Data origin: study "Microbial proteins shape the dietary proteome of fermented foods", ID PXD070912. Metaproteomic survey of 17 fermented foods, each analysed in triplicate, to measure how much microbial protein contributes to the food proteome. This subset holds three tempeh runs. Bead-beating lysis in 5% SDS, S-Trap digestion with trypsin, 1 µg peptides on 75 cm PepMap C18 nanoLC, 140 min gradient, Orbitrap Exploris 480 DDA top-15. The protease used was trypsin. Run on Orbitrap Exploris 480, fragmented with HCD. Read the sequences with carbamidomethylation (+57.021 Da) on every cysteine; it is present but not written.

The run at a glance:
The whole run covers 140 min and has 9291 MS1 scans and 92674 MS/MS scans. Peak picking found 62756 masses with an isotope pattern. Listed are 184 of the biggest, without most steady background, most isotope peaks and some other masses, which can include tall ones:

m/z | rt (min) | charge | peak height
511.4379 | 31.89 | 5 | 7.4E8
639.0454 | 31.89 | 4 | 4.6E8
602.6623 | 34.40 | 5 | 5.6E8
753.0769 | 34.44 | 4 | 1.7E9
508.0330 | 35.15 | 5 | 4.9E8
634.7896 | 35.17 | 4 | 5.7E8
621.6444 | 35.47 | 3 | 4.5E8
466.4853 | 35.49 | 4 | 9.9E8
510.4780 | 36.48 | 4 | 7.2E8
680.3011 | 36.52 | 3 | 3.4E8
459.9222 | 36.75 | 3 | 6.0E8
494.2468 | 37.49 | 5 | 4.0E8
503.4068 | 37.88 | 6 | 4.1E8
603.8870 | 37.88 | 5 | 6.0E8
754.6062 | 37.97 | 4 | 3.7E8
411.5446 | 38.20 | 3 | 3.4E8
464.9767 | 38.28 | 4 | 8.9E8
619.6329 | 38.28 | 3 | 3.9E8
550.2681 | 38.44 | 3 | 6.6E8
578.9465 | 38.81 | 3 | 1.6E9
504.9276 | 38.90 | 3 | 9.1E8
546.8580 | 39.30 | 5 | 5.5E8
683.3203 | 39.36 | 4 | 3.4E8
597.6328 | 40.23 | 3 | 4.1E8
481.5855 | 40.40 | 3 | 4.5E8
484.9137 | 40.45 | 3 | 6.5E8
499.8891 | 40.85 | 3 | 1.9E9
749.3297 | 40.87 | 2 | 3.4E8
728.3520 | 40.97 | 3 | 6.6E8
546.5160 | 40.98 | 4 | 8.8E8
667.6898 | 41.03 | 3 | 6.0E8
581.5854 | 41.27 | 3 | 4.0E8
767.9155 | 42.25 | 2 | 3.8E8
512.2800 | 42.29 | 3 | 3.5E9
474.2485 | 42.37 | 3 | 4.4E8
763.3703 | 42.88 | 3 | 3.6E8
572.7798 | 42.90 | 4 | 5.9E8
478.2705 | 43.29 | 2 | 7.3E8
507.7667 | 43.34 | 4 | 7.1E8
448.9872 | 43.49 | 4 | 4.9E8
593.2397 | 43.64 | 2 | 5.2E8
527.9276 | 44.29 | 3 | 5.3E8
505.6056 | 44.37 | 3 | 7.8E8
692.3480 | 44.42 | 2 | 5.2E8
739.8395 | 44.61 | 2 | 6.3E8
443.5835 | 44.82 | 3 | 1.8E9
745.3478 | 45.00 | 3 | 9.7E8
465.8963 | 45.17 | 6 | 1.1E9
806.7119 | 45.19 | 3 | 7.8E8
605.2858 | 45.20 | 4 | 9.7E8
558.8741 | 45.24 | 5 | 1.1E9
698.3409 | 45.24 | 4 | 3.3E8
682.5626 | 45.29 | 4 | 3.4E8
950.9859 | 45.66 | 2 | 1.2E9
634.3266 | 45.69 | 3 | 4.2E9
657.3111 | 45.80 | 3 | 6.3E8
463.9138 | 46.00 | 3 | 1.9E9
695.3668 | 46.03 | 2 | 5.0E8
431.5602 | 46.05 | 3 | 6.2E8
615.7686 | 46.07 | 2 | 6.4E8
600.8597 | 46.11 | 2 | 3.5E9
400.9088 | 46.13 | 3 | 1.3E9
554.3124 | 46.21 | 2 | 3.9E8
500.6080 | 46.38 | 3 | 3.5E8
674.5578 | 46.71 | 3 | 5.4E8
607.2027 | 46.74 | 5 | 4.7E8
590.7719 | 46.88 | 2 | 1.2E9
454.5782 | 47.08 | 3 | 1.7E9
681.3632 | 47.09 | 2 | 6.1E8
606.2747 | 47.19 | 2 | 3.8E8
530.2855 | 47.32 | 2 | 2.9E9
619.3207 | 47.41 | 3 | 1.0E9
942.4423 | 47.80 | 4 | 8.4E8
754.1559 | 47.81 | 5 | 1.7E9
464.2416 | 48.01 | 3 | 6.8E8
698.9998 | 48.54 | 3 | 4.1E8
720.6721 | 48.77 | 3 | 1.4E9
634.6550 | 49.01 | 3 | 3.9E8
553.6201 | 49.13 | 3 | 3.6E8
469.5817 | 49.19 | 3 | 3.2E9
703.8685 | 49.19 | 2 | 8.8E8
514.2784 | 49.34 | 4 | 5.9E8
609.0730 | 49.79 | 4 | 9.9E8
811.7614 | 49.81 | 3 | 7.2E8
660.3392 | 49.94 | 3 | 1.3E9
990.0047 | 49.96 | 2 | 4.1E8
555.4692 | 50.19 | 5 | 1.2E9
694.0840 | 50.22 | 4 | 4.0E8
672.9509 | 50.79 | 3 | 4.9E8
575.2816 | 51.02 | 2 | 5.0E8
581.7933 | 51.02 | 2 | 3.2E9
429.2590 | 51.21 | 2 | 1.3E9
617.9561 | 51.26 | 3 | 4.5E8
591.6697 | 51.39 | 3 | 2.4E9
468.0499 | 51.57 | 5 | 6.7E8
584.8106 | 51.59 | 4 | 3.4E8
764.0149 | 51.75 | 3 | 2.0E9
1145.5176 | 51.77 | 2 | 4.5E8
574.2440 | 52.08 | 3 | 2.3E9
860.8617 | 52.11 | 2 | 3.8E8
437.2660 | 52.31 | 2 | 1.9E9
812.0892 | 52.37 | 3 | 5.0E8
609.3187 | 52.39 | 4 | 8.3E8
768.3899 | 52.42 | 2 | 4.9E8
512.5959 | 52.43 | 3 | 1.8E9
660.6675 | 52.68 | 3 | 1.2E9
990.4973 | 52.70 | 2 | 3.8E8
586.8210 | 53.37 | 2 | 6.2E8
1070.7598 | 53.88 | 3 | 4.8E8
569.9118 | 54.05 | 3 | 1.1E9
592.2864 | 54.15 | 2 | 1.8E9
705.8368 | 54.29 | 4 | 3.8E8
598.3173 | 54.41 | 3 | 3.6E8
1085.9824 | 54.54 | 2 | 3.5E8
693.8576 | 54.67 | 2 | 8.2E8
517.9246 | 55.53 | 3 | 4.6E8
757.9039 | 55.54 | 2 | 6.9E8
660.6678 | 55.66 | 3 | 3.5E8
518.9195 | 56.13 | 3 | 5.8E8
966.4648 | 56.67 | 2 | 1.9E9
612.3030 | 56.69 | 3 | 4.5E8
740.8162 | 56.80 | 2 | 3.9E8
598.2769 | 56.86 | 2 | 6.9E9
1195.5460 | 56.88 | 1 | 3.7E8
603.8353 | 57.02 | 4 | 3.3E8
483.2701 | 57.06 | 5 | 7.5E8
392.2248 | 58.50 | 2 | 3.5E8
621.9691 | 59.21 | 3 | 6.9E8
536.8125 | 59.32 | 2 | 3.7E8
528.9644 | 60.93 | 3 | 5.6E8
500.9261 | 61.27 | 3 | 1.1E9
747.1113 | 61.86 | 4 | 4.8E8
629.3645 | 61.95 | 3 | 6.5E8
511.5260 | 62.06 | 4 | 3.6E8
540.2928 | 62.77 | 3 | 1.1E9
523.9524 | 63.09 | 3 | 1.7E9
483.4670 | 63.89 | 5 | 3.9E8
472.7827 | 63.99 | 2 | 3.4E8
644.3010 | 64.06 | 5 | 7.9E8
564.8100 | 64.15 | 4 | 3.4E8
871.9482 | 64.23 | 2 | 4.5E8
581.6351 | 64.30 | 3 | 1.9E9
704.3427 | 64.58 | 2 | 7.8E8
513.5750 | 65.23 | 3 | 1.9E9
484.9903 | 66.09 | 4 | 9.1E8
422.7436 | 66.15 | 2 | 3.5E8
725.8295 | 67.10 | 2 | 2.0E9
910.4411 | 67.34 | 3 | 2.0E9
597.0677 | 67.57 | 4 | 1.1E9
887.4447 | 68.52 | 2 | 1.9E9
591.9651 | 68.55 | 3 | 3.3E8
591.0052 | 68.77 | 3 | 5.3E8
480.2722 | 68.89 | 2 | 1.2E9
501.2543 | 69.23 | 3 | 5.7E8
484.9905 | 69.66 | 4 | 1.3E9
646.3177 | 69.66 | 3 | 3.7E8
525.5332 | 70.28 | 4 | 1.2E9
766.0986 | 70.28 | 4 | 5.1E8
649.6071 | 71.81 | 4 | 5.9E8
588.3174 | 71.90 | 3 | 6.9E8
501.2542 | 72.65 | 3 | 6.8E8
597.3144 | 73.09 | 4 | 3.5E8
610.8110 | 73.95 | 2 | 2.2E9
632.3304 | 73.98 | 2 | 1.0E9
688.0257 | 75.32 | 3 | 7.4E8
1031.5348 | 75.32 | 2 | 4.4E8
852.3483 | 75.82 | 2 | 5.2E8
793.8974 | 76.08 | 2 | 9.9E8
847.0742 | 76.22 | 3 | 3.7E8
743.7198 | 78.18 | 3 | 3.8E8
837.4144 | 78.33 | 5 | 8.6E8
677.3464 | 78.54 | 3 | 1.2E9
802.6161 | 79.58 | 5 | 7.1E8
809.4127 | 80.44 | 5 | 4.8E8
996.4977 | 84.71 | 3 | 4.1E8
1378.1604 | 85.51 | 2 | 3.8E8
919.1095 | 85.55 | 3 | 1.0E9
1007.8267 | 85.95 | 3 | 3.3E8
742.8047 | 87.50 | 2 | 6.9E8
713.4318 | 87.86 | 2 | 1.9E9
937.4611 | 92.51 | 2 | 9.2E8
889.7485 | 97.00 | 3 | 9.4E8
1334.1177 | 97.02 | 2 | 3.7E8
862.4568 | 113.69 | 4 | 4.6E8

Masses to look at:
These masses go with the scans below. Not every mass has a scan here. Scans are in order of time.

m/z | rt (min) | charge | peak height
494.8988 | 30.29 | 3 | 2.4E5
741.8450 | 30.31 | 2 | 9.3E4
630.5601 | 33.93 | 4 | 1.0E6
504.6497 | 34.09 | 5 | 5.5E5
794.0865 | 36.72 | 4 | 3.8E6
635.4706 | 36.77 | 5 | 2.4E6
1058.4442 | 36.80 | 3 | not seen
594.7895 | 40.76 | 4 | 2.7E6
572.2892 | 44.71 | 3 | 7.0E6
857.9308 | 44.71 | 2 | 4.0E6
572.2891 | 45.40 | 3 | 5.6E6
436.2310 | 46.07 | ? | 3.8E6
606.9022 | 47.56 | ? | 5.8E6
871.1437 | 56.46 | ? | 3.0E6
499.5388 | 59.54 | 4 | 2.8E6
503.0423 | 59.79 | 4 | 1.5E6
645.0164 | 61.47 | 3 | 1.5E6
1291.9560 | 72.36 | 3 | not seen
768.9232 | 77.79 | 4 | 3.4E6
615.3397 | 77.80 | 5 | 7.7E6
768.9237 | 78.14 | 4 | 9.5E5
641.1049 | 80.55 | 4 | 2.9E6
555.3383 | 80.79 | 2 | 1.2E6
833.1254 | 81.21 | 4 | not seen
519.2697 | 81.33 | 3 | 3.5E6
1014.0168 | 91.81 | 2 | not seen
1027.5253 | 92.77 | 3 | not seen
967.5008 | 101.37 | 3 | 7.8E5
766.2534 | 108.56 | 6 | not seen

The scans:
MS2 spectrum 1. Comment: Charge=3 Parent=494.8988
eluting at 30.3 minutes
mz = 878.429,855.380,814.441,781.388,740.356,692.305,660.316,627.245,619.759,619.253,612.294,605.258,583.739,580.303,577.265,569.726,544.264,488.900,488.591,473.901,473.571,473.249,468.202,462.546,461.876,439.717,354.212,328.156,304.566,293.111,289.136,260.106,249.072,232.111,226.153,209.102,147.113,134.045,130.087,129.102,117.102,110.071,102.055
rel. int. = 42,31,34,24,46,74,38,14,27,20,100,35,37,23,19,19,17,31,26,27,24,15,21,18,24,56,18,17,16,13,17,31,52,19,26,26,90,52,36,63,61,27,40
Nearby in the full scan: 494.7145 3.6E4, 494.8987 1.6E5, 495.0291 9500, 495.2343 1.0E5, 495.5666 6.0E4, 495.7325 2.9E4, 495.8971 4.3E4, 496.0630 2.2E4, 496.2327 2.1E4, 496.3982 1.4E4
Interpreted peaks:
| m/z | ion |
|---|---|
| 147.11 | y(1) |
| 878.43 | y(8) |
| 439.72 | y(8)²⁺ |
| 612.29 | y(11)²⁺ |
| 692.31 | y(12)²⁺ |
| 461.88 | y(12)³⁺ |
| 260.11 | b(2) |
| 468.20 | b(4) |
| 605.26 | b(5) |
| 583.74 | b(10)²⁺ |
| 619.25 | b(11)²⁺ |
| 129.10 | y(1)-H2O |
| 130.09 | y(1)-NH3 |
| 232.11 | a(2) |
| 577.27 | a(5) |
| 488.90 | precursor-H2O³⁺ |
| 209.10 | int HA |
| 102.06 | Imm-E |
| 110.07 | Imm-H |
| 619.76 | b(11)²⁺ M+1 |
Top hit: VCHAHPTM(+15.99)SEAVK
Confidence in the match: near certain
Also possible: none in contention

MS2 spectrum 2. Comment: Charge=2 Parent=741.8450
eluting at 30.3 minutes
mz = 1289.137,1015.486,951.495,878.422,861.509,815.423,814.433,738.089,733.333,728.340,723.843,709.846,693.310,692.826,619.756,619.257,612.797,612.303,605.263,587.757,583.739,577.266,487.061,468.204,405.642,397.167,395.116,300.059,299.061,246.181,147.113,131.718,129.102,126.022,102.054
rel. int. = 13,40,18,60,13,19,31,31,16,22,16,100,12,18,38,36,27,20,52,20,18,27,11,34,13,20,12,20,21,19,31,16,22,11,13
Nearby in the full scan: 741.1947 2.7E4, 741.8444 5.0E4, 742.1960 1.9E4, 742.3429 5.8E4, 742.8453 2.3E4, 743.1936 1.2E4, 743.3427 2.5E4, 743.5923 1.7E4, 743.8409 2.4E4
Same neutral mass as scan 1, in a different charge state and at about the same time. Recurring here: that scan's b(4), b(5), b(10)²⁺, b(11)²⁺, y(1), y(8) and y(11)²⁺.
Interpreted peaks:
| m/z | ion |
|---|---|
| 147.11 | y(1) |
| 246.18 | y(2) |
| 878.42 | y(8) |
| 1015.49 | y(9) |
| 612.30 | y(11)²⁺ |
| 397.17 | b(3) |
| 468.20 | b(4) |
| 605.26 | b(5) |
| 583.74 | b(10)²⁺ |
| 619.26 | b(11)²⁺ |
| 129.10 | y(1)-H2O |
| 814.43 | y(8)-CH4SO |
| 951.50 | y(9)-CH4SO |
| 577.27 | a(5) |
| 709.85 | precursor-CH4SO²⁺ |
| 733.33 | precursor-NH3²⁺ |
| 102.05 | Imm-E |
| 619.76 | b(11)²⁺ M+1 |
Top hit: VCHAHPTM(+15.99)SEAVK
Confidence in the match: near certain
Also possible: none in contention

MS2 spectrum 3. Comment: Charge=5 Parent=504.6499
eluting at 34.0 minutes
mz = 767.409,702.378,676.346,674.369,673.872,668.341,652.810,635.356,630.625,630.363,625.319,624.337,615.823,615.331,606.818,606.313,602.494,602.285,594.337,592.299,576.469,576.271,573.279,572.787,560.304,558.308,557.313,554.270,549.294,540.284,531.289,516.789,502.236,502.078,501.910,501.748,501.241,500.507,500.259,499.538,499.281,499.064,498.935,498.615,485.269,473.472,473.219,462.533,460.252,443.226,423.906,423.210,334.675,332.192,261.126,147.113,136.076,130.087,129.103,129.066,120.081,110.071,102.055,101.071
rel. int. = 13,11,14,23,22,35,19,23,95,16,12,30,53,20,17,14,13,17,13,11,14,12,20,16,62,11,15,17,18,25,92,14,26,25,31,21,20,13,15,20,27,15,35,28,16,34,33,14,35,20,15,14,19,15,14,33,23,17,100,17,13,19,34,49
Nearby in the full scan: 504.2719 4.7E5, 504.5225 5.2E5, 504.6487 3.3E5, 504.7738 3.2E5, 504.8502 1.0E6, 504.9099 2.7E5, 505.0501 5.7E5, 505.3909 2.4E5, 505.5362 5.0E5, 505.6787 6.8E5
Interpreted peaks:
| m/z | ion |
|---|---|
| 147.11 | y(1) |
| 332.19 | y(3) |
| 460.25 | y(4) |
| 531.29 | y(5) |
| 630.36 | y(6) |
| 573.28 | b(16)³⁺ |
| 630.63 | b(18)³⁺ |
| 129.10 | y(1)-H2O |
| 130.09 | y(1)-NH3 |
| 443.23 | y(4)-NH3 |
| 501.24 | precursor-NH3⁵⁺ |
| 101.07 | Imm-Q |
| 102.06 | Imm-E |
| 110.07 | Imm-H |
| 136.08 | Imm-Y |
Top hit: TKDHASDGAQKSKEYAGDVAQNAK
Confidence in the match: very likely
Also possible: none in contention

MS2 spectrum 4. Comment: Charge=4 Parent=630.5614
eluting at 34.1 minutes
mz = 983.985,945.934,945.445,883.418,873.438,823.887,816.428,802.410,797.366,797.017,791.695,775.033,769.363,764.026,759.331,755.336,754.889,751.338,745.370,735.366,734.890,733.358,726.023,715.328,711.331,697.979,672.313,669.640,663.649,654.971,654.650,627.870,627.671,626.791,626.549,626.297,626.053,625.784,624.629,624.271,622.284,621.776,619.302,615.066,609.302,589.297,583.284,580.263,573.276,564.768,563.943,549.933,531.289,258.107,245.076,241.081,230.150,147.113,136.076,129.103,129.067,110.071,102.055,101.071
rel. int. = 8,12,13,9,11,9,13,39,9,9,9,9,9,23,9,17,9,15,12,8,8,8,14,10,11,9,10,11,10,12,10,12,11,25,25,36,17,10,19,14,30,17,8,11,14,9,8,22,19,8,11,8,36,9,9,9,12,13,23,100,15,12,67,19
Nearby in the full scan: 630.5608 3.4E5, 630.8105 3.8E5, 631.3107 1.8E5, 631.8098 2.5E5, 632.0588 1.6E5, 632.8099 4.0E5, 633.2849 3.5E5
The same neutral mass as scan 3, at another charge and at about the same time. Recurring here: scan 3's b(16)³⁺, y(1) and y(5).
Interpreted peaks:
| m/z | ion |
|---|---|
| 147.11 | y(1) |
| 531.29 | y(5) |
| 745.37 | y(7) |
| 802.41 | y(8) |
| 873.44 | y(9) |
| 583.28 | y(11)²⁺ |
| 754.89 | y(14)²⁺ |
| 983.99 | y(19)²⁺ |
| 764.03 | y(22)³⁺ |
| 230.15 | b(2) |
| 755.34 | b(7) |
| 823.89 | b(15)²⁺ |
| 573.28 | b(16)³⁺ |
| 945.45 | b(18)²⁺ |
| 663.65 | b(19)³⁺ |
| 791.70 | b(23)³⁺ |
| 129.10 | y(1)-H2O |
| 622.28 | b(6)-H2O |
| 733.36 | b(14)-H2O²⁺ |
| 626.05 | precursor-H2O⁴⁺ |
| 626.30 | precursor-NH3⁴⁺ |
| 101.07 | Imm-Q |
| 102.06 | Imm-E |
| 110.07 | Imm-H |
| 136.08 | Imm-Y |
| 626.55 | precursor-NH3⁴⁺ M+1 |
Top hit: TKDHASDGAQKSKEYAGDVAQNAK
Confidence in the match: very likely
Also possible: none in contention

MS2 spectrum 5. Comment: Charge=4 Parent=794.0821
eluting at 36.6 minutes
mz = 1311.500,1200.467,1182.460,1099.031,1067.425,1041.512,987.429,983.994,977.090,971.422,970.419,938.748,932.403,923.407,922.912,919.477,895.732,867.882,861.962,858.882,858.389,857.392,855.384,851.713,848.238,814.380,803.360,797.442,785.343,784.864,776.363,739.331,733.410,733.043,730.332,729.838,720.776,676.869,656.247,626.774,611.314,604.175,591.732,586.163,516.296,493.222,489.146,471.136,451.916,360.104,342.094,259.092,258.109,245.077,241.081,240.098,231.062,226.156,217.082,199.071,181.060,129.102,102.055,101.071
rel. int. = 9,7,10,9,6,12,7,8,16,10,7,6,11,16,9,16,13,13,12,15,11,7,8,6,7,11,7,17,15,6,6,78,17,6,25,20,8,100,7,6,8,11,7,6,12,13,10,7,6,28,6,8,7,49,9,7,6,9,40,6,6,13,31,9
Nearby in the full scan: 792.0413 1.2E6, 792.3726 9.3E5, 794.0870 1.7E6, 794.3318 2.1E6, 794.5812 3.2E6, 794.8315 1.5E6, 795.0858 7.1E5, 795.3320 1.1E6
Interpreted peaks:
| m/z | ion |
|---|---|
| 516.30 | y(9)²⁺ |
| 676.87 | y(12)²⁺ |
| 733.41 | y(13)²⁺ |
| 797.44 | y(14)²⁺ |
| 861.96 | y(15)²⁺ |
| 919.48 | y(16)²⁺ |
| 983.99 | y(17)²⁺ |
| 1041.51 | y(18)²⁺ |
| 1099.03 | y(19)²⁺ |
| 814.38 | y(21)³⁺ |
| 857.39 | y(22)³⁺ |
| 895.73 | y(23)³⁺ |
| 938.75 | y(24)³⁺ |
| 977.09 | y(25)³⁺ |
| 245.08 | b(2) |
| 360.10 | b(3) |
| 489.15 | b(4) |
| 604.18 | b(5) |
| 848.24 | b(7) |
| 129.10 | y(1)-H2O |
| 342.09 | b(3)-H2O |
| 471.14 | b(4)-H2O |
| 586.16 | b(5)-H2O |
| 217.08 | a(2) |
| 231.06 | int DD |
| 240.10 | int EQ-H2O |
| 258.11 | int EQ |
| 101.07 | Imm-Q |
| 102.06 | Imm-E |
Top hit: DEDEDEDEDDEDEQIPSHPPRRPSHGK
Confidence in the match: near certain
Also possible: none in contention

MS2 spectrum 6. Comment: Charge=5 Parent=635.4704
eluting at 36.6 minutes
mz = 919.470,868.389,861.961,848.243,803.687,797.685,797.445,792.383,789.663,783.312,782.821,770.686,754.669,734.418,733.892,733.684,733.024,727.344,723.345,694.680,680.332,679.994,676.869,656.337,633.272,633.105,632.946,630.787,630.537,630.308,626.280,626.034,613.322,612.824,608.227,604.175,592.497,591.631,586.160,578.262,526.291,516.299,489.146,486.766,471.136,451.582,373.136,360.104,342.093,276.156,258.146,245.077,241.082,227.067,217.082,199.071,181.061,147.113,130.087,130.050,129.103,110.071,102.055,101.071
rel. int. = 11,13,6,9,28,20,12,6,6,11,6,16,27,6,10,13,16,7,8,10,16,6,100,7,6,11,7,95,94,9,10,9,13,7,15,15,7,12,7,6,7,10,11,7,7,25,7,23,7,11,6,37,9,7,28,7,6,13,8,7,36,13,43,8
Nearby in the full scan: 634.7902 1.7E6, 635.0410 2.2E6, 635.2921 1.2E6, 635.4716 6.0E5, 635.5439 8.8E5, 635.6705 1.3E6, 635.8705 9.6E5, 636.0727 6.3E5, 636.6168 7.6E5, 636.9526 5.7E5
The same neutral mass as scan 5, in a different charge state and at about the same time. The peaks in common include that scan's b(4), b(5), b(7), y(9)²⁺, y(12)²⁺, y(14)²⁺, y(15)²⁺ and y(16)²⁺.
Interpreted peaks:
| m/z | ion |
|---|---|
| 147.11 | y(1) |
| 516.30 | y(9)²⁺ |
| 676.87 | y(12)²⁺ |
| 451.58 | y(12)³⁺ |
| 797.45 | y(14)²⁺ |
| 861.96 | y(15)²⁺ |
| 919.47 | y(16)²⁺ |
| 613.32 | y(16)³⁺ |
| 656.34 | y(17)³⁺ |
| 694.68 | y(18)³⁺ |
| 733.02 | y(19)³⁺ |
| 245.08 | b(2) |
| 360.10 | b(3) |
| 489.15 | b(4) |
| 604.18 | b(5) |
| 848.24 | b(7) |
| 129.10 | y(1)-H2O |
| 130.09 | y(1)-NH3 |
| 227.07 | b(2)-H2O |
| 342.09 | b(3)-H2O |
| 471.14 | b(4)-H2O |
| 586.16 | b(5)-H2O |
| 217.08 | a(2) |
| 373.14 | int DEQ |
| 101.07 | Imm-Q |
| 102.06 | Imm-E |
| 110.07 | Imm-H |
Top hit: DEDEDEDEDDEDEQIPSHPPRRPSHGK
Confidence in the match: near certain
Also possible: none in contention

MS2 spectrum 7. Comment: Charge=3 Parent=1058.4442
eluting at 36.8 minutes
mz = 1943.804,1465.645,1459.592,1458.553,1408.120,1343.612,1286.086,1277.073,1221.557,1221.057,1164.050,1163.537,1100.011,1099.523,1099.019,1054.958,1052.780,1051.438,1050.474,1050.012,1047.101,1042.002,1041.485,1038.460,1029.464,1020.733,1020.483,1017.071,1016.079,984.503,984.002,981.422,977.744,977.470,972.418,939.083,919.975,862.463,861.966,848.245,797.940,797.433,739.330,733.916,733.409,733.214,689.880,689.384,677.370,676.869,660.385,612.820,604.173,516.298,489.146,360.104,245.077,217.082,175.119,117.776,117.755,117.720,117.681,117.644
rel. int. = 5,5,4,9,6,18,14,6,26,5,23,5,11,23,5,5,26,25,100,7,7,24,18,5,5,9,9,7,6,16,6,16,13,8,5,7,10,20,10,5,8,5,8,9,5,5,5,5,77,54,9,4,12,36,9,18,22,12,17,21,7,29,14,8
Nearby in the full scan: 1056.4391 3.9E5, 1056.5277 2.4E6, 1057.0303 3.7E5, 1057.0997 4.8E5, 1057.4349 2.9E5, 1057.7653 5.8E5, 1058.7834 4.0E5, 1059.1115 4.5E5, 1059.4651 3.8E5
Same neutral mass as scan 6, in a different charge state and at about the same time. Shared peaks include that scan's b(3), b(4), b(5), b(7), y(9)²⁺, y(12)²⁺, y(14)²⁺ and y(15)²⁺.
Interpreted peaks:
| m/z | ion |
|---|---|
| 516.30 | y(9)²⁺ |
| 676.87 | y(12)²⁺ |
| 733.41 | y(13)²⁺ |
| 797.43 | y(14)²⁺ |
| 861.97 | y(15)²⁺ |
| 984.00 | y(17)²⁺ |
| 1099.02 | y(19)²⁺ |
| 1163.54 | y(20)²⁺ |
| 1221.06 | y(21)²⁺ |
| 245.08 | b(2) |
| 360.10 | b(3) |
| 489.15 | b(4) |
| 604.17 | b(5) |
| 733.21 | b(6) |
| 848.25 | b(7) |
| 1277.07 | y(22)-NH3²⁺ |
| 217.08 | a(2) |
| 1052.78 | precursor-NH3³⁺ |
| 677.37 | y(12)²⁺ M+1 |
| 797.94 | y(14)²⁺ M+1 |
| 862.46 | y(15)²⁺ M+1 |
Top hit: DEDEDEDEDDEDEQIPSHPPRRPSHGK
Confidence in the match: near certain
Also possible: none in contention

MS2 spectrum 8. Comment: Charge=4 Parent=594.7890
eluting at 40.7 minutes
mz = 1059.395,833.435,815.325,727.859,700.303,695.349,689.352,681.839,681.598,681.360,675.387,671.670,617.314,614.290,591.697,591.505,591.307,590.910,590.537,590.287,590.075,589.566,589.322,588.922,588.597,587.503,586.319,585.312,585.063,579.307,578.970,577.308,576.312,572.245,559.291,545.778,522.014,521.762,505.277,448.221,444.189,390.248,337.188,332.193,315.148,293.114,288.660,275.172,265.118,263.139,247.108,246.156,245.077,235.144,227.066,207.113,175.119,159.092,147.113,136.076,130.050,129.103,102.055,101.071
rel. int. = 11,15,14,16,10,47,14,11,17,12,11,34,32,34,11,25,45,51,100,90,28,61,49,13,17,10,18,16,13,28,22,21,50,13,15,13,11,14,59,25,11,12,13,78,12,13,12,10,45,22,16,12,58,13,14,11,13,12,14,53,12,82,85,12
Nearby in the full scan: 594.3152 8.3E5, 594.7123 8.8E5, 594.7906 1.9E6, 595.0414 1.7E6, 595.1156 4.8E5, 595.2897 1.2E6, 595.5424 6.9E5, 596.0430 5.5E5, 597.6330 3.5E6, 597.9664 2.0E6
Interpreted peaks:
| m/z | ion |
|---|---|
| 175.12 | y(1) |
| 390.25 | y(3) |
| 505.28 | y(4) |
| 576.31 | y(5) |
| 288.66 | y(5)²⁺ |
| 675.39 | y(6) |
| 545.78 | y(11)²⁺ |
| 578.97 | y(17)³⁺ |
| 617.31 | y(18)³⁺ |
| 671.67 | y(19)³⁺ |
| 695.35 | y(20)³⁺ |
| 521.76 | y(20)⁴⁺ |
| 293.11 | b(2) |
| 559.29 | y(5)-NH3 |
| 102.06 | a(1) |
| 265.12 | a(2) |
| 590.29 | precursor-H2O⁴⁺ |
| 590.54 | precursor-NH3⁴⁺ |
| 136.08 | Imm-Y |
| 522.01 | y(20)⁴⁺ M+1 |
| 579.31 | y(17)³⁺ M+1 |
Top hit: EYAYDTKESAKDAAGTVADKSR
Confidence in the match: near certain
Also possible: none in contention

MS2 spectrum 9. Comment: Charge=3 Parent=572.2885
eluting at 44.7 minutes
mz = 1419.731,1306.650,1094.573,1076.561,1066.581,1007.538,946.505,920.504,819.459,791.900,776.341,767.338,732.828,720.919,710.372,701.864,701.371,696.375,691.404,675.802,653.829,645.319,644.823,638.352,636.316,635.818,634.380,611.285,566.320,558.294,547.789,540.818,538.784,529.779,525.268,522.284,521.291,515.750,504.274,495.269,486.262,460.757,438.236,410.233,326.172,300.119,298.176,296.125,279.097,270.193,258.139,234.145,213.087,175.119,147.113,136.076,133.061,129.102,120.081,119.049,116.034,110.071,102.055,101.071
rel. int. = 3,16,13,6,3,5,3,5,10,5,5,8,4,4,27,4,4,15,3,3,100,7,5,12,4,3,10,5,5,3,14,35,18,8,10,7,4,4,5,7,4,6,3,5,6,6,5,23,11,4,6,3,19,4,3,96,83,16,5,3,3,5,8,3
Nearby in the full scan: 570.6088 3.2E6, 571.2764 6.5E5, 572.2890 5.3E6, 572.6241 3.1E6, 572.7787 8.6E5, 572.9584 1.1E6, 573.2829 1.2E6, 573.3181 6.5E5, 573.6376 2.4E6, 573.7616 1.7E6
Interpreted peaks:
| m/z | ion |
|---|---|
| 133.06 | y(1) |
| 296.13 | y(2) |
| 270.19 | b(2) |
| 521.29 | b(4) |
| 634.38 | b(5) |
| 691.40 | b(6) |
| 819.46 | b(7) |
| 410.23 | b(7)²⁺ |
| 920.50 | b(8) |
| 460.76 | b(8)²⁺ |
| 1007.54 | b(9) |
| 504.27 | b(9)²⁺ |
| 1094.57 | b(10) |
| 547.79 | b(10)²⁺ |
| 1306.65 | b(12) |
| 653.83 | b(12)²⁺ |
| 1419.73 | b(13) |
| 710.37 | b(13)²⁺ |
| 791.90 | b(14)²⁺ |
| 116.03 | y(1)-NH3 |
| 279.10 | y(2)-NH3 |
| 495.27 | b(9)-H2O²⁺ |
| 1076.56 | b(10)-H2O |
| 538.78 | b(10)-H2O²⁺ |
| 644.82 | b(12)-H2O²⁺ |
| 645.32 | b(12)-NH3²⁺ |
| 701.37 | b(13)-H2O²⁺ |
| 701.86 | b(13)-NH3²⁺ |
| 1066.58 | a(10) |
| 213.09 | int PD |
| 300.12 | int SPD |
| 326.17 | int PDI |
| 101.07 | Imm-Q |
| 110.07 | Imm-H |
| 136.08 | Imm-Y |
Top hit: LRHNIGQTSSPDIYN
Confidence in the match: near certain
Also possible: none in contention

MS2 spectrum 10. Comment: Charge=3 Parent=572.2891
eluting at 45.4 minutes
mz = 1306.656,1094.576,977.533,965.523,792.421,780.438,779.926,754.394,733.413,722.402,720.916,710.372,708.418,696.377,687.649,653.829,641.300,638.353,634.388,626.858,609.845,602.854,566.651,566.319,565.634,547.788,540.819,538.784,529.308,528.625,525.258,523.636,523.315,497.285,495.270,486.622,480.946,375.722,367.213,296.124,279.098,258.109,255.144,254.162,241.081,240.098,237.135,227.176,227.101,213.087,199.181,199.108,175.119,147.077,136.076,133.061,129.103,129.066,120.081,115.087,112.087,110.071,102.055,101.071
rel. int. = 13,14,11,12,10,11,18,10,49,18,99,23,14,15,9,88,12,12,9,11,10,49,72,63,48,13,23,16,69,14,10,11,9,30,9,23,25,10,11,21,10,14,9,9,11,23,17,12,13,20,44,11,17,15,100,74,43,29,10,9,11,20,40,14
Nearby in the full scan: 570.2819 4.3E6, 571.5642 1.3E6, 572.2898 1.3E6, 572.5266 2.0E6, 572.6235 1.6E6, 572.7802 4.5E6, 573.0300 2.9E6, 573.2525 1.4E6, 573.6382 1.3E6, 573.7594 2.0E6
Same precursor as scan 9. Shared peaks include that scan's b(5), b(10), b(10)²⁺, b(12), b(12)²⁺, b(13)²⁺, y(1) and y(2).
Interpreted peaks:
| m/z | ion |
|---|---|
| 133.06 | y(1) |
| 296.12 | y(2) |
| 634.39 | b(5) |
| 1094.58 | b(10) |
| 547.79 | b(10)²⁺ |
| 1306.66 | b(12) |
| 653.83 | b(12)²⁺ |
| 710.37 | b(13)²⁺ |
| 279.10 | y(2)-NH3 |
| 495.27 | b(9)-H2O²⁺ |
| 538.78 | b(10)-H2O²⁺ |
| 101.07 | Imm-Q |
| 110.07 | Imm-H |
| 112.09 | Imm-R-NH3 |
| 136.08 | Imm-Y |
Top hit: LRHNIGQTSSPDIYN
Confidence in the match: very likely
Also possible: none in contention

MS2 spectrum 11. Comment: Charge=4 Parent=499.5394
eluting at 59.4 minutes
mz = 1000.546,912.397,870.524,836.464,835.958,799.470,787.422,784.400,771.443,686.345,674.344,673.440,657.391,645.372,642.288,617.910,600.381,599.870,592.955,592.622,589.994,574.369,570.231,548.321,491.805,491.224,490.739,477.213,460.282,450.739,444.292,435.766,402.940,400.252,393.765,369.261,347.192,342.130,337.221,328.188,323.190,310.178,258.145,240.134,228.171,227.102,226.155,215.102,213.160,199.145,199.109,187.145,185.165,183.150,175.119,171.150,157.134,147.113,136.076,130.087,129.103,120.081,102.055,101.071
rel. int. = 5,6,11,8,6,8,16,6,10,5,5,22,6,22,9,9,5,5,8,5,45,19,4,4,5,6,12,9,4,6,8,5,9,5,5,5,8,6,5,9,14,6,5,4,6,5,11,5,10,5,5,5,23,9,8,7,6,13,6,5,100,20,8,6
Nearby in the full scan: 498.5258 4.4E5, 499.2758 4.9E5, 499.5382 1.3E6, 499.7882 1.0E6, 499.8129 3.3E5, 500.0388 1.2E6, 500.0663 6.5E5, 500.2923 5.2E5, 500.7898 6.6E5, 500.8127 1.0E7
Interpreted peaks:
| m/z | ion |
|---|---|
| 175.12 | y(1) |
| 548.32 | y(4) |
| 645.37 | y(5) |
| 323.19 | y(5)²⁺ |
| 870.52 | y(7) |
| 435.77 | y(7)²⁺ |
| 599.87 | y(10)²⁺ |
| 400.25 | y(10)³⁺ |
| 657.39 | y(11)²⁺ |
| 771.44 | y(13)²⁺ |
| 835.96 | y(14)²⁺ |
| 589.99 | y(15)³⁺ |
| 228.17 | b(2) |
| 342.13 | int PED |
| 102.06 | Imm-E |
| 136.08 | Imm-Y |
| 836.46 | y(14)²⁺ M+1 |
Top hit: KVPEDLDSKLPKPYLPR
Confidence in the match: near certain
Also possible: none in contention

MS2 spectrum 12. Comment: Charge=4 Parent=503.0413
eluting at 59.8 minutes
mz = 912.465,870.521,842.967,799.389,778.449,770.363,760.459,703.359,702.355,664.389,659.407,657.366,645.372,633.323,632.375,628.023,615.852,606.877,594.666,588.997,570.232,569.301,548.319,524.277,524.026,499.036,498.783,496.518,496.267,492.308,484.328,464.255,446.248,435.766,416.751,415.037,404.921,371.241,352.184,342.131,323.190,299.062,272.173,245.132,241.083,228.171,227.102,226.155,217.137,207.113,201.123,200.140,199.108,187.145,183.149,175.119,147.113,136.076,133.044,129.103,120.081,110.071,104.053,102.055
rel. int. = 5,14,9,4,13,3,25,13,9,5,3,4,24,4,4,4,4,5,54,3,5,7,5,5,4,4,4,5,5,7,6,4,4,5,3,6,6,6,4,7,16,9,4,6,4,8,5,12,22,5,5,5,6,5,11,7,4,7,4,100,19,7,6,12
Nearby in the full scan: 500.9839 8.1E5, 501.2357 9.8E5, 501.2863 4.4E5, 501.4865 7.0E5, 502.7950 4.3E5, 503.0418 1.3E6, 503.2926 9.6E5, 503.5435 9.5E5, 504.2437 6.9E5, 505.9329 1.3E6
Relative to scan 11, the neutral mass is about 14.01 Da heavier. Shared peaks include that scan's b(2), y(1), y(4), y(5), y(5)²⁺, y(7) and y(7)²⁺. Shifted by that mass, divided by the ion's charge: that scan's y(10)²⁺ to 606.88, y(10)³⁺ to 404.92, y(11)²⁺ to 664.39, y(13)²⁺ to 778.45, y(14)²⁺ to 842.97.
Interpreted peaks:
| m/z | ion |
|---|---|
| 175.12 | y(1) |
| 272.17 | y(2) |
| 548.32 | y(4) |
| 645.37 | y(5) |
| 323.19 | y(5)²⁺ |
| 870.52 | y(7) |
| 435.77 | y(7)²⁺ |
| 492.31 | y(8)²⁺ |
| 606.88 | y(10)²⁺ |
| 404.92 | y(10)³⁺ |
| 664.39 | y(11)²⁺ |
| 778.45 | y(13)²⁺ |
| 842.97 | y(14)²⁺ |
| 594.67 | y(15)³⁺ |
| 446.25 | y(15)⁴⁺ |
| 228.17 | b(2) |
| 498.78 | precursor-NH3⁴⁺ |
| 342.13 | int PED |
| 102.06 | Imm-E |
| 136.08 | Imm-Y |
| 499.04 | precursor-NH3⁴⁺ M+1 |
Top hit: KVPEDLDSK(+14.02)LPKPYLPR
Confidence in the match: very likely
Also possible: none in contention

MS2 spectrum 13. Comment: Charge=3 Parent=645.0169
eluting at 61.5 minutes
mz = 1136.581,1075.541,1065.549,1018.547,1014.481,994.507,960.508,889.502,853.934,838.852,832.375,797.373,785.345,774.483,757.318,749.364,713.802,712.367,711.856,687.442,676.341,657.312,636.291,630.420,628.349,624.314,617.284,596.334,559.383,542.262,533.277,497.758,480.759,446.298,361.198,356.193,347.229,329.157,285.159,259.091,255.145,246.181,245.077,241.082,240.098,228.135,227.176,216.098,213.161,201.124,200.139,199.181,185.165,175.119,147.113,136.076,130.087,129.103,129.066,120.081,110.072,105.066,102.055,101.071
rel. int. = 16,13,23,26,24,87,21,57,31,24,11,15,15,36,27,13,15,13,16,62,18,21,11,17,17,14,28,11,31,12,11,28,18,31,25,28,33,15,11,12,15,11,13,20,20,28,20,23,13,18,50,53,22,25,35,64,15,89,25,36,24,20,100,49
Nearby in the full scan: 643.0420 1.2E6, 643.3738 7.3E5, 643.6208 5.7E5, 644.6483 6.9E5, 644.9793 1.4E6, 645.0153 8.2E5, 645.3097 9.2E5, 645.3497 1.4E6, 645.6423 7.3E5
Interpreted peaks:
| m/z | ion |
|---|---|
| 175.12 | y(1) |
| 596.33 | y(5) |
| 994.51 | y(9) |
| 497.76 | y(9)²⁺ |
| 1065.55 | y(10) |
| 533.28 | y(10)²⁺ |
| 1136.58 | y(11) |
| 676.34 | y(14)²⁺ |
| 711.86 | y(15)²⁺ |
| 853.93 | y(19)²⁺ |
| 227.18 | b(2) |
| 624.31 | y(13)-NH3²⁺ |
| 199.18 | a(2) |
| 216.10 | int ASG |
| 110.07 | Imm-H |
Top hit: ILGGGLASGAAAPSDVHNLGR
Confidence in the match: toss-up
Also possible: ILGGGLASGAAAPSDVHNIGR, toss-up
These differ only by I and L, which have the same mass.
Apparently also in the isolation window: NLQGENEEEDSGAIVTVK (3+, m/z 644.64): y(1) 147.11, b(2) 228.14, y(2) 246.18, y(3) 347.23, b(3) 356.19, y(4) 446.30, b(5) 542.26, y(5) 559.38, y(6) 630.42, y(7) 687.44, b(7) 785.35, y(9) 889.50, y(10) 1018.55

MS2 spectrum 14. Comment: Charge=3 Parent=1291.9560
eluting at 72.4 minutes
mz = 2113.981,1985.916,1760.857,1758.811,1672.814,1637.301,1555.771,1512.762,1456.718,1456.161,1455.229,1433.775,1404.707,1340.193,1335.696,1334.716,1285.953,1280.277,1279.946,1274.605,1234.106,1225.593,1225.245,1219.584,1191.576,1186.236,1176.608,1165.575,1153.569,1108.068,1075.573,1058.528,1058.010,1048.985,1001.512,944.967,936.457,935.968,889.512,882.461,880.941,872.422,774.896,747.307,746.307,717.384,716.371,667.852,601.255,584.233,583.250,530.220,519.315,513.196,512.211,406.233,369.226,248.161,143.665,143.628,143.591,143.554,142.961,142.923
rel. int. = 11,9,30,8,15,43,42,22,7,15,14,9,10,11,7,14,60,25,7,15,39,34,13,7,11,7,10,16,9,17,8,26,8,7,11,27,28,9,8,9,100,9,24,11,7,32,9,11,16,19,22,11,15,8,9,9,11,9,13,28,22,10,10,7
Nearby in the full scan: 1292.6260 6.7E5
Interpreted peaks:
| m/z | ion |
|---|---|
| 248.16 | y(2) |
| 406.23 | y(4) |
| 519.32 | y(5) |
| 889.51 | y(8) |
| 1075.57 | y(10) |
| 1176.61 | y(11) |
| 667.85 | y(13)²⁺ |
| 1433.78 | y(14) |
| 717.38 | y(14)²⁺ |
| 774.90 | y(15)²⁺ |
| 1760.86 | y(17) |
| 880.94 | y(17)²⁺ |
| 944.97 | y(18)²⁺ |
| 1001.51 | y(19)²⁺ |
| 1058.53 | y(20)²⁺ |
| 1108.07 | y(21)²⁺ |
| 1165.58 | y(22)²⁺ |
| 1234.11 | y(23)²⁺ |
| 1340.19 | y(25)²⁺ |
| 1404.71 | y(26)²⁺ |
| 1455.23 | y(27)²⁺ |
| 1555.77 | y(29)²⁺ |
| 1637.30 | y(30)²⁺ |
| 1672.81 | y(31)²⁺ |
| 1191.58 | y(33)³⁺ |
| 530.22 | b(5) |
| 601.26 | b(6) |
| 1758.81 | b(16) |
| 1985.92 | b(18) |
| 2113.98 | b(19) |
| 872.42 | y(17)-NH3²⁺ |
| 935.97 | y(18)-H2O²⁺ |
| 936.46 | y(18)-NH3²⁺ |
| 1225.59 | y(23)-NH3²⁺ |
| 512.21 | b(5)-H2O |
| 513.20 | b(5)-NH3 |
| 583.25 | b(6)-H2O |
| 584.23 | b(6)-NH3 |
| 746.31 | b(7)-H2O |
| 747.31 | b(7)-NH3 |
| 1048.99 | b(19)-NH3²⁺ |
| 1285.95 | precursor-H2O³⁺ |
Top hit: EATNNAYSNTEVIHDVNIQPDDVSATGEVRDISATK
Confidence in the match: near certain
Also possible: none in contention

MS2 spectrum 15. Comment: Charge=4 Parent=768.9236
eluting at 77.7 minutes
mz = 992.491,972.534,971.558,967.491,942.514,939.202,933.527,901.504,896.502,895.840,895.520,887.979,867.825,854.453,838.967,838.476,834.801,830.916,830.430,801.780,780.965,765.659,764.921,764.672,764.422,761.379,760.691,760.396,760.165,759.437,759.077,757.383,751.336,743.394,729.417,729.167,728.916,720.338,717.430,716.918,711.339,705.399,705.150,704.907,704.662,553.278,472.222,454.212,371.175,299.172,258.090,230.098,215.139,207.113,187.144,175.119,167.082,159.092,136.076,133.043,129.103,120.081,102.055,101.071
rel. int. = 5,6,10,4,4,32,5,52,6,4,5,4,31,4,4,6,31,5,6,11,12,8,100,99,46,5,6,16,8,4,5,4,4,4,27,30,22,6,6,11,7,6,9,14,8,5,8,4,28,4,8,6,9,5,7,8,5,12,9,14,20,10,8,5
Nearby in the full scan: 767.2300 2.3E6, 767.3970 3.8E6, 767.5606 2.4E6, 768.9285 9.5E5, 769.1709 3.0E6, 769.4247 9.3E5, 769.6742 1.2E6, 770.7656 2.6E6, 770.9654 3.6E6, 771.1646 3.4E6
Interpreted peaks:
| m/z | ion |
|---|---|
| 175.12 | y(1) |
| 716.92 | y(13)²⁺ |
| 780.97 | y(14)²⁺ |
| 838.48 | y(15)²⁺ |
| 801.78 | y(21)³⁺ |
| 834.80 | y(22)³⁺ |
| 867.83 | y(23)³⁺ |
| 901.50 | y(24)³⁺ |
| 939.20 | y(25)³⁺ |
| 971.56 | y(26)³⁺ |
| 728.92 | y(26)⁴⁺ |
| 258.09 | b(2) |
| 371.18 | b(3) |
| 472.22 | b(4) |
| 454.21 | b(4)-H2O |
| 553.28 | b(5)-H2O |
| 133.04 | a(1) |
| 230.10 | a(2) |
| 764.42 | precursor-H2O⁴⁺ |
| 764.67 | precursor-NH3⁴⁺ |
| 187.14 | int LT-CO |
| 215.14 | int LT |
| 101.07 | Imm-Q |
| 102.06 | Imm-E |
| 136.08 | Imm-Y |
| 729.17 | y(26)⁴⁺ M+1 |
| 729.42 | y(26)⁴⁺ M+2 |
| 764.92 | precursor-NH3⁴⁺ M+1 |
Top hit: CPLTVVQSRNELDKGIGTIISSPYRIR
Confidence in the match: very likely
Also possible: none in contention

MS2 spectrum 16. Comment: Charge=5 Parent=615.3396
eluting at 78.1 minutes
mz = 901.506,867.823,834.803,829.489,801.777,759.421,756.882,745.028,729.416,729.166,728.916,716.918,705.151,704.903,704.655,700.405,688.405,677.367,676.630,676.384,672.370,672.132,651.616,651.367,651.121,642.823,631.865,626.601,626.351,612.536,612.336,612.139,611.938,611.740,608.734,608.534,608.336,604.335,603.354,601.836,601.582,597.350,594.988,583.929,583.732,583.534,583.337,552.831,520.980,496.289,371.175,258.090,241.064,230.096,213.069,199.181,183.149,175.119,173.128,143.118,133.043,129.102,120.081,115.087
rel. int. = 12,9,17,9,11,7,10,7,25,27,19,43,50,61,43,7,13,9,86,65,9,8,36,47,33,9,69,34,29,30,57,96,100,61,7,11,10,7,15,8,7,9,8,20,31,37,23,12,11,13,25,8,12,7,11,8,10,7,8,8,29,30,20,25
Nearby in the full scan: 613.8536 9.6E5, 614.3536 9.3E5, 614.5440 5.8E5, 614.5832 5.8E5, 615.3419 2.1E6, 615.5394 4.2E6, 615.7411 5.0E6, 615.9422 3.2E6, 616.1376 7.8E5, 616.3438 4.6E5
Same neutral mass as scan 15, in a different charge state and at about the same time. The peaks in common include scan 15's b(2), b(3), y(1), y(13)²⁺, y(21)³⁺, y(22)³⁺, y(23)³⁺ and y(24)³⁺.
Interpreted peaks:
| m/z | ion |
|---|---|
| 175.12 | y(1) |
| 496.29 | y(8)²⁺ |
| 552.83 | y(9)²⁺ |
| 603.35 | y(10)²⁺ |
| 631.87 | y(11)²⁺ |
| 688.41 | y(12)²⁺ |
| 716.92 | y(13)²⁺ |
| 520.98 | y(14)³⁺ |
| 801.78 | y(21)³⁺ |
| 834.80 | y(22)³⁺ |
| 867.82 | y(23)³⁺ |
| 901.51 | y(24)³⁺ |
| 583.34 | y(26)⁵⁺ |
| 258.09 | b(2) |
| 371.18 | b(3) |
| 642.82 | b(11)²⁺ |
| 756.88 | b(13)²⁺ |
| 133.04 | a(1) |
| 230.10 | a(2) |
| 611.74 | precursor-H2O⁵⁺ |
| 611.94 | precursor-NH3⁵⁺ |
| 583.53 | y(26)⁵⁺ M+1 |
| 583.73 | y(26)⁵⁺ M+2 |
| 583.93 | y(26)⁵⁺ M+3 |
| 612.14 | precursor-NH3⁵⁺ M+1 |
| 612.34 | precursor-NH3⁵⁺ M+2 |
| 612.54 | precursor-NH3⁵⁺ M+3 |
Top hit: CPLTVVQSRNELDKGIGTIISSPYRIR
Confidence in the match: near certain
Also possible: none in contention

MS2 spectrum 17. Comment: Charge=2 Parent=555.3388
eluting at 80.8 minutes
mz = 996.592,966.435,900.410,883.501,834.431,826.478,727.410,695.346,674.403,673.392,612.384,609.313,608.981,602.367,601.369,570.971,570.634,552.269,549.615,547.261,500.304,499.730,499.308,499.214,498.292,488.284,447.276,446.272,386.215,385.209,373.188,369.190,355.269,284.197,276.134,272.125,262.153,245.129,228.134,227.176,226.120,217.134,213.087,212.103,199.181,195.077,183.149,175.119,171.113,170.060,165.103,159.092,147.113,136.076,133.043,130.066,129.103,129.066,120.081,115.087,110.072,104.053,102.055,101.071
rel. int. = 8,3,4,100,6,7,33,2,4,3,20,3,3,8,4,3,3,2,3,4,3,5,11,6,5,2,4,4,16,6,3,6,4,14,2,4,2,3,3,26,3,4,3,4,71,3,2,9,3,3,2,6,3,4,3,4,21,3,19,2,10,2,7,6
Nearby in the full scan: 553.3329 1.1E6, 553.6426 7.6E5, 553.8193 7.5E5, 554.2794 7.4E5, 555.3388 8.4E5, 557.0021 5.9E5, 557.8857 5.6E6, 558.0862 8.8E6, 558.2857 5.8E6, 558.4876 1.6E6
Interpreted peaks:
| m/z | ion |
|---|---|
| 175.12 | y(1) |
| 386.22 | y(3) |
| 612.38 | y(5) |
| 727.41 | y(6) |
| 826.48 | y(7) |
| 883.50 | y(8) |
| 996.59 | y(9) |
| 227.18 | b(2) |
| 284.20 | b(3) |
| 498.29 | b(5) |
| 369.19 | y(3)-NH3 |
| 199.18 | a(2) |
| 171.11 | int IG |
| 212.10 | int PN |
| 272.13 | int GVD |
| 385.21 | int IGVD |
Top hit: IIGVDLLPNR
Confidence in the match: near certain
Also possible: none in contention

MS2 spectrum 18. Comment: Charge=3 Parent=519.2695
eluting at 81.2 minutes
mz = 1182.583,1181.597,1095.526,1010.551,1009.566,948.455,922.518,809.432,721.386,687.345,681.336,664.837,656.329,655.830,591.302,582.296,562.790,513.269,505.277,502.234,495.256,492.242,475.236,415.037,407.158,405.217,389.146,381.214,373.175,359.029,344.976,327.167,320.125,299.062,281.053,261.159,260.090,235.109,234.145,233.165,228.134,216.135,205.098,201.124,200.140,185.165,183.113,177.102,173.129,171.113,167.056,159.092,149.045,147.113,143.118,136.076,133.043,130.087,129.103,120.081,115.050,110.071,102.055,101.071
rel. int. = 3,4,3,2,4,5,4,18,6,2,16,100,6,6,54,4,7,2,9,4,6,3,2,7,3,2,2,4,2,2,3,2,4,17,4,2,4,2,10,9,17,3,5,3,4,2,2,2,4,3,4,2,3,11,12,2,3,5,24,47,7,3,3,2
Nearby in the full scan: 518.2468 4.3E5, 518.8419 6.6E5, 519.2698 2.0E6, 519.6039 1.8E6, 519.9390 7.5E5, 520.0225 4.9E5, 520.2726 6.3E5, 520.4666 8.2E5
Interpreted peaks:
| m/z | ion |
|---|---|
| 147.11 | y(1) |
| 234.15 | y(2) |
| 381.21 | y(3) |
| 495.26 | y(4) |
| 681.34 | y(5) |
| 809.43 | y(6) |
| 405.22 | y(6)²⁺ |
| 922.52 | y(7) |
| 505.28 | y(8)²⁺ |
| 562.79 | y(9)²⁺ |
| 1181.60 | y(10) |
| 591.30 | y(10)²⁺ |
| 664.84 | y(11)²⁺ |
| 721.39 | y(12)²⁺ |
| 115.05 | b(2) |
| 228.13 | b(3) |
| 129.10 | y(1)-H2O |
| 130.09 | y(1)-NH3 |
| 216.14 | y(2)-H2O |
| 582.30 | y(10)-H2O²⁺ |
| 655.83 | y(11)-H2O²⁺ |
| 656.33 | y(11)-NH3²⁺ |
| 200.14 | a(3) |
| 513.27 | precursor-H2O³⁺ |
| 143.12 | int GL-CO |
| 171.11 | int GL |
| 173.13 | int SI-CO |
| 177.10 | int FG-CO |
| 183.11 | int SI-H2O |
| 201.12 | int SI |
| 205.10 | int FG |
| 233.17 | int LF-CO |
| 235.11 | int FS |
| 260.09 | int GDS |
| 261.16 | int LF |
| 320.13 | int FGD |
| 373.18 | int GDSI |
| 407.16 | int FGDS |
| 120.08 | Imm-F |
| 159.09 | Imm-W |
Top hit: GGLFGDSIKWNFSK
Confidence in the match: near certain
Also possible: none in contention

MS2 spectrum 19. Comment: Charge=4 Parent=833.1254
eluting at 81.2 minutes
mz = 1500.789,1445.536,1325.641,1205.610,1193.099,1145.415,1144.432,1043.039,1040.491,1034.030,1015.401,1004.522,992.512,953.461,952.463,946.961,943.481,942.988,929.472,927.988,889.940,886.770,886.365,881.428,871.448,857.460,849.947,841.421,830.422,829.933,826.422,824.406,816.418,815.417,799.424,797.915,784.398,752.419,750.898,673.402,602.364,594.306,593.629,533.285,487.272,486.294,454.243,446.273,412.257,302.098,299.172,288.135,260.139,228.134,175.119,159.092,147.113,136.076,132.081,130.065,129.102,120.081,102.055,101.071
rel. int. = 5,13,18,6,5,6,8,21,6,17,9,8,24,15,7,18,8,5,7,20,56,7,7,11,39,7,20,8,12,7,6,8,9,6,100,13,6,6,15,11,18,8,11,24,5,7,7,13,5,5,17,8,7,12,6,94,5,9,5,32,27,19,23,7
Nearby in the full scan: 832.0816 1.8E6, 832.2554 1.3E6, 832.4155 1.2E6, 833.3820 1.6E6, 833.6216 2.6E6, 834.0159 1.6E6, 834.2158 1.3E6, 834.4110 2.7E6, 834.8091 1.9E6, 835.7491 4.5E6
Interpreted peaks:
| m/z | ion |
|---|---|
| 147.11 | y(1) |
| 487.27 | y(4) |
| 454.24 | y(7)²⁺ |
| 1004.52 | y(8) |
| 1500.79 | y(13) |
| 750.90 | y(13)²⁺ |
| 799.42 | y(14)²⁺ |
| 533.29 | y(14)³⁺ |
| 849.95 | y(15)²⁺ |
| 942.99 | y(16)²⁺ |
| 886.37 | b(7) |
| 1015.40 | b(8) |
| 1445.54 | b(12) |
| 129.10 | y(1)-H2O |
| 299.17 | int IAN |
| 302.10 | int EDG |
| 102.06 | Imm-E |
| 136.08 | Imm-Y |
| 159.09 | Imm-W |
Top hit: KPEDWDDEEDGEWTPPTIANPEYKGPWK
Confidence in the match: very likely
Also possible: none in contention

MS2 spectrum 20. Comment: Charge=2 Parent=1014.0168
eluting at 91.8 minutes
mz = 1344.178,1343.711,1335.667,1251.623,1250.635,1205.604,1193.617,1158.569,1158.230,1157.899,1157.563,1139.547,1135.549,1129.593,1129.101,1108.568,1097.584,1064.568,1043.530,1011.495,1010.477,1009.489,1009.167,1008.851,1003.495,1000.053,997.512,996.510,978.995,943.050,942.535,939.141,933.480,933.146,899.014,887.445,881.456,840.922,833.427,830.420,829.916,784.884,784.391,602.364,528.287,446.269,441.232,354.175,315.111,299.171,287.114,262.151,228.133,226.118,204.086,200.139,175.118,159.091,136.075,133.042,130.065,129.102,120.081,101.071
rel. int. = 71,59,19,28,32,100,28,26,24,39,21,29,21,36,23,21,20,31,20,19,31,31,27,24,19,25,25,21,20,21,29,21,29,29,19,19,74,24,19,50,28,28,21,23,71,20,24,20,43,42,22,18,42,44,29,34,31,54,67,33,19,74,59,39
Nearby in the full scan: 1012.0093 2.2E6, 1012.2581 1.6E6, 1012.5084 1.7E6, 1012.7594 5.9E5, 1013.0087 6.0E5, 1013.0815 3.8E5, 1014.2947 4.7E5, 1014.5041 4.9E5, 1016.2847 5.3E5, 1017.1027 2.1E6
Interpreted peaks:
| m/z | ion |
|---|---|
| 175.12 | y(1) |
| 1011.50 | y(9) |
| 997.51 | b(9)-H2O |
| 101.07 | Imm-Q |
| 120.08 | Imm-F |
Top hit: KLSSQKLDDITEMTFGGR isolated at M+1
Confidence in the match: toss-up
Also possible: HGFVTEARTLFDIMPHR, long shot

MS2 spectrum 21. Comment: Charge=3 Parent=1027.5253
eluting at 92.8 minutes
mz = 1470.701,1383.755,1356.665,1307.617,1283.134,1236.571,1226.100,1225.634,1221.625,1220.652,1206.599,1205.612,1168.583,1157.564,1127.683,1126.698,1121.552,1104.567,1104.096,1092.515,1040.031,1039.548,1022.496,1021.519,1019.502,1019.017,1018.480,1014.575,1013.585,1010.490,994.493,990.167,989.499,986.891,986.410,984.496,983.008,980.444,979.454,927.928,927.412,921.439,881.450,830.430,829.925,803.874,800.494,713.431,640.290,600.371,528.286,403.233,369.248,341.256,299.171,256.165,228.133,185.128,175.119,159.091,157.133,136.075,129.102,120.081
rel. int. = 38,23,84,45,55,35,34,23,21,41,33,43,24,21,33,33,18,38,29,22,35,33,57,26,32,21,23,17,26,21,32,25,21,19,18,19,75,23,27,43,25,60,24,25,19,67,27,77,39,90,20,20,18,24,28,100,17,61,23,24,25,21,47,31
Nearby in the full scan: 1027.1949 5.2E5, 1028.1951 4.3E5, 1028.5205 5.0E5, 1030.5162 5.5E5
Interpreted peaks:
| m/z | ion |
|---|---|
| 600.37 | y(5) |
| 800.49 | y(7) |
| 1013.59 | y(9) |
| 1126.70 | y(10) |
| 1220.65 | y(22)²⁺ |
| 989.50 | y(27)³⁺ |
| 640.29 | b(6) |
| 979.45 | b(9) |
| 1092.52 | b(10) |
| 129.10 | y(1)-H2O |
| 1021.52 | precursor-NH3³⁺ |
Top hit: LPEDANPNQISCTLEN(+0.98)GVLNVTVPKVEK isolated at M+1
Confidence in the match: likely
Also possible: none in contention

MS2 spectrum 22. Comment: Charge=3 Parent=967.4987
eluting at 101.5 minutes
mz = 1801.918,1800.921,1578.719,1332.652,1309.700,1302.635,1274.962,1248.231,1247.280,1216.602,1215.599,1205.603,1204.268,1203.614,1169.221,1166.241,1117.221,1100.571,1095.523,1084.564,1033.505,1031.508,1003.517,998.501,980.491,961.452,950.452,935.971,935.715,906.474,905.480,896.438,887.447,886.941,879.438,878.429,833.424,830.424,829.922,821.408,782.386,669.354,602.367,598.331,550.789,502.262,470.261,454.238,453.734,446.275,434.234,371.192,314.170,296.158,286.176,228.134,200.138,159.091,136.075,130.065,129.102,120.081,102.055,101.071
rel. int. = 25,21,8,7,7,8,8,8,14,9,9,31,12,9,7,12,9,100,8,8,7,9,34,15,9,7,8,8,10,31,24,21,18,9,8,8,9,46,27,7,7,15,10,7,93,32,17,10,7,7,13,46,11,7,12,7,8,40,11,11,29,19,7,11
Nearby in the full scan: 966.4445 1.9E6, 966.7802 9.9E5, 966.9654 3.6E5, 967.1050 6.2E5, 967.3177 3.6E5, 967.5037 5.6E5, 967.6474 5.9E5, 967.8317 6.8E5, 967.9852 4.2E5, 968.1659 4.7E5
Interpreted peaks:
| m/z | ion |
|---|---|
| 434.23 | y(4) |
| 906.47 | y(8) |
| 453.73 | y(8)²⁺ |
| 1003.52 | y(9) |
| 502.26 | y(9)²⁺ |
| 1100.57 | y(10) |
| 550.79 | y(10)²⁺ |
| 1215.60 | y(11) |
| 1302.64 | y(12) |
| 998.50 | y(19)²⁺ |
| 314.17 | b(3) |
| 371.19 | b(4) |
| 470.26 | b(5) |
| 669.35 | b(7) |
| 905.48 | b(9) |
| 1800.92 | b(18) |
| 296.16 | b(3)-H2O |
| 286.18 | a(3) |
| 200.14 | int VQ-CO |
| 228.13 | int VQ |
| 101.07 | Imm-Q |
| 120.08 | Imm-F |
| 1216.60 | y(11) M+1 |
| 1801.92 | b(18) M+1 |
Top hit: (+42.01)-ASLGVQAVHPPPLTSTSDPPPLFDGTTR
Confidence in the match: very likely
Also possible: none in contention

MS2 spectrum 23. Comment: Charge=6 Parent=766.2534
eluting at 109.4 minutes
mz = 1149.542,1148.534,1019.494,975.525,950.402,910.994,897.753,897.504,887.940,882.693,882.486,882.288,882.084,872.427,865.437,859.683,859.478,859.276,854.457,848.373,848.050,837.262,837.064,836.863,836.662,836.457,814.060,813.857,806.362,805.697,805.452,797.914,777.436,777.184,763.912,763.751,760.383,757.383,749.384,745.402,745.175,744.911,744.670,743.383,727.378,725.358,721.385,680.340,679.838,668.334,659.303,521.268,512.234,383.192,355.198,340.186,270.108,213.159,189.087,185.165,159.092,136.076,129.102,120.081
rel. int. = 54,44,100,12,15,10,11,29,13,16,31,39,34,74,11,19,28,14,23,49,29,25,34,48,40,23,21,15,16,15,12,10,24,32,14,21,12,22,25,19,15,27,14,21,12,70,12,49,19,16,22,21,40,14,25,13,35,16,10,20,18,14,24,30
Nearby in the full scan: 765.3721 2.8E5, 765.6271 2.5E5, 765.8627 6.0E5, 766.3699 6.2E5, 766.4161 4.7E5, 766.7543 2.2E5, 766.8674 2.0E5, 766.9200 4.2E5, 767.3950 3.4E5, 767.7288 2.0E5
Interpreted peaks: none made
Top hit: no confident match
Some peaks fit a peptide that may have been co-isolated: DGPLEFFGFSTSAR (2+, m/z 765.86): b(3) 270.11, b(4) 383.19, b(5) 512.23, y(5) 521.27, b(6) 659.30, y(6) 668.33, y(7) 725.36, y(8) 872.43, y(9) 1019.49, y(10) 1148.53

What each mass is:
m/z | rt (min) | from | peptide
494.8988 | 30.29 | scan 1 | VCHAHPTM(+15.99)SEAVK
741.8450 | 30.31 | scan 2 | VCHAHPTM(+15.99)SEAVK
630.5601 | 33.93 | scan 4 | TKDHASDGAQKSKEYAGDVAQNAK
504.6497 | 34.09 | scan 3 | TKDHASDGAQKSKEYAGDVAQNAK
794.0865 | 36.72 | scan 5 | DEDEDEDEDDEDEQIPSHPPRRPSHGK
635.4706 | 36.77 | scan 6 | DEDEDEDEDDEDEQIPSHPPRRPSHGK
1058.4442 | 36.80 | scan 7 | DEDEDEDEDDEDEQIPSHPPRRPSHGK
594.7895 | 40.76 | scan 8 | EYAYDTKESAKDAAGTVADKSR
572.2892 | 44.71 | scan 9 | LRHNIGQTSSPDIYN
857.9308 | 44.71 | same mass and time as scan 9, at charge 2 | LRHNIGQTSSPDIYN
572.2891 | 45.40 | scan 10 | LRHNIGQTSSPDIYN
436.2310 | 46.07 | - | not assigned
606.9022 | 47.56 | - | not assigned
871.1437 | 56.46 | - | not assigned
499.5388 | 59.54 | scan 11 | KVPEDLDSKLPKPYLPR
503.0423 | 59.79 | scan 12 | KVPEDLDSK(+14.02)LPKPYLPR
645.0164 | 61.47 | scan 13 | ILGGGLASGAAAPSDVHNLGR (I or L uncertain)
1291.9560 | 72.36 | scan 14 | EATNNAYSNTEVIHDVNIQPDDVSATGEVRDISATK
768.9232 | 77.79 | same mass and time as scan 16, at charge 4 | CPLTVVQSRNELDKGIGTIISSPYRIR
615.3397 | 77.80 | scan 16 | CPLTVVQSRNELDKGIGTIISSPYRIR
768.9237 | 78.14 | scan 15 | CPLTVVQSRNELDKGIGTIISSPYRIR
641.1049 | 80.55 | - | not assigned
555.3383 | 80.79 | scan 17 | IIGVDLLPNR
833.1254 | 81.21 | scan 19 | KPEDWDDEEDGEWTPPTIANPEYKGPWK
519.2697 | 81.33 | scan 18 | GGLFGDSIKWNFSK
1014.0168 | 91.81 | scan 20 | KLSSQKLDDITEMTFGGR isolated at M+1 (only a guess)
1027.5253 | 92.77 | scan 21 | LPEDANPNQISCTLEN(+0.98)GVLNVTVPKVEK isolated at M+1 (uncertain)
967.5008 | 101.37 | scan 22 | (+42.01)-ASLGVQAVHPPPLTSTSDPPPLFDGTTR
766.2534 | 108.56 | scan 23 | not assigned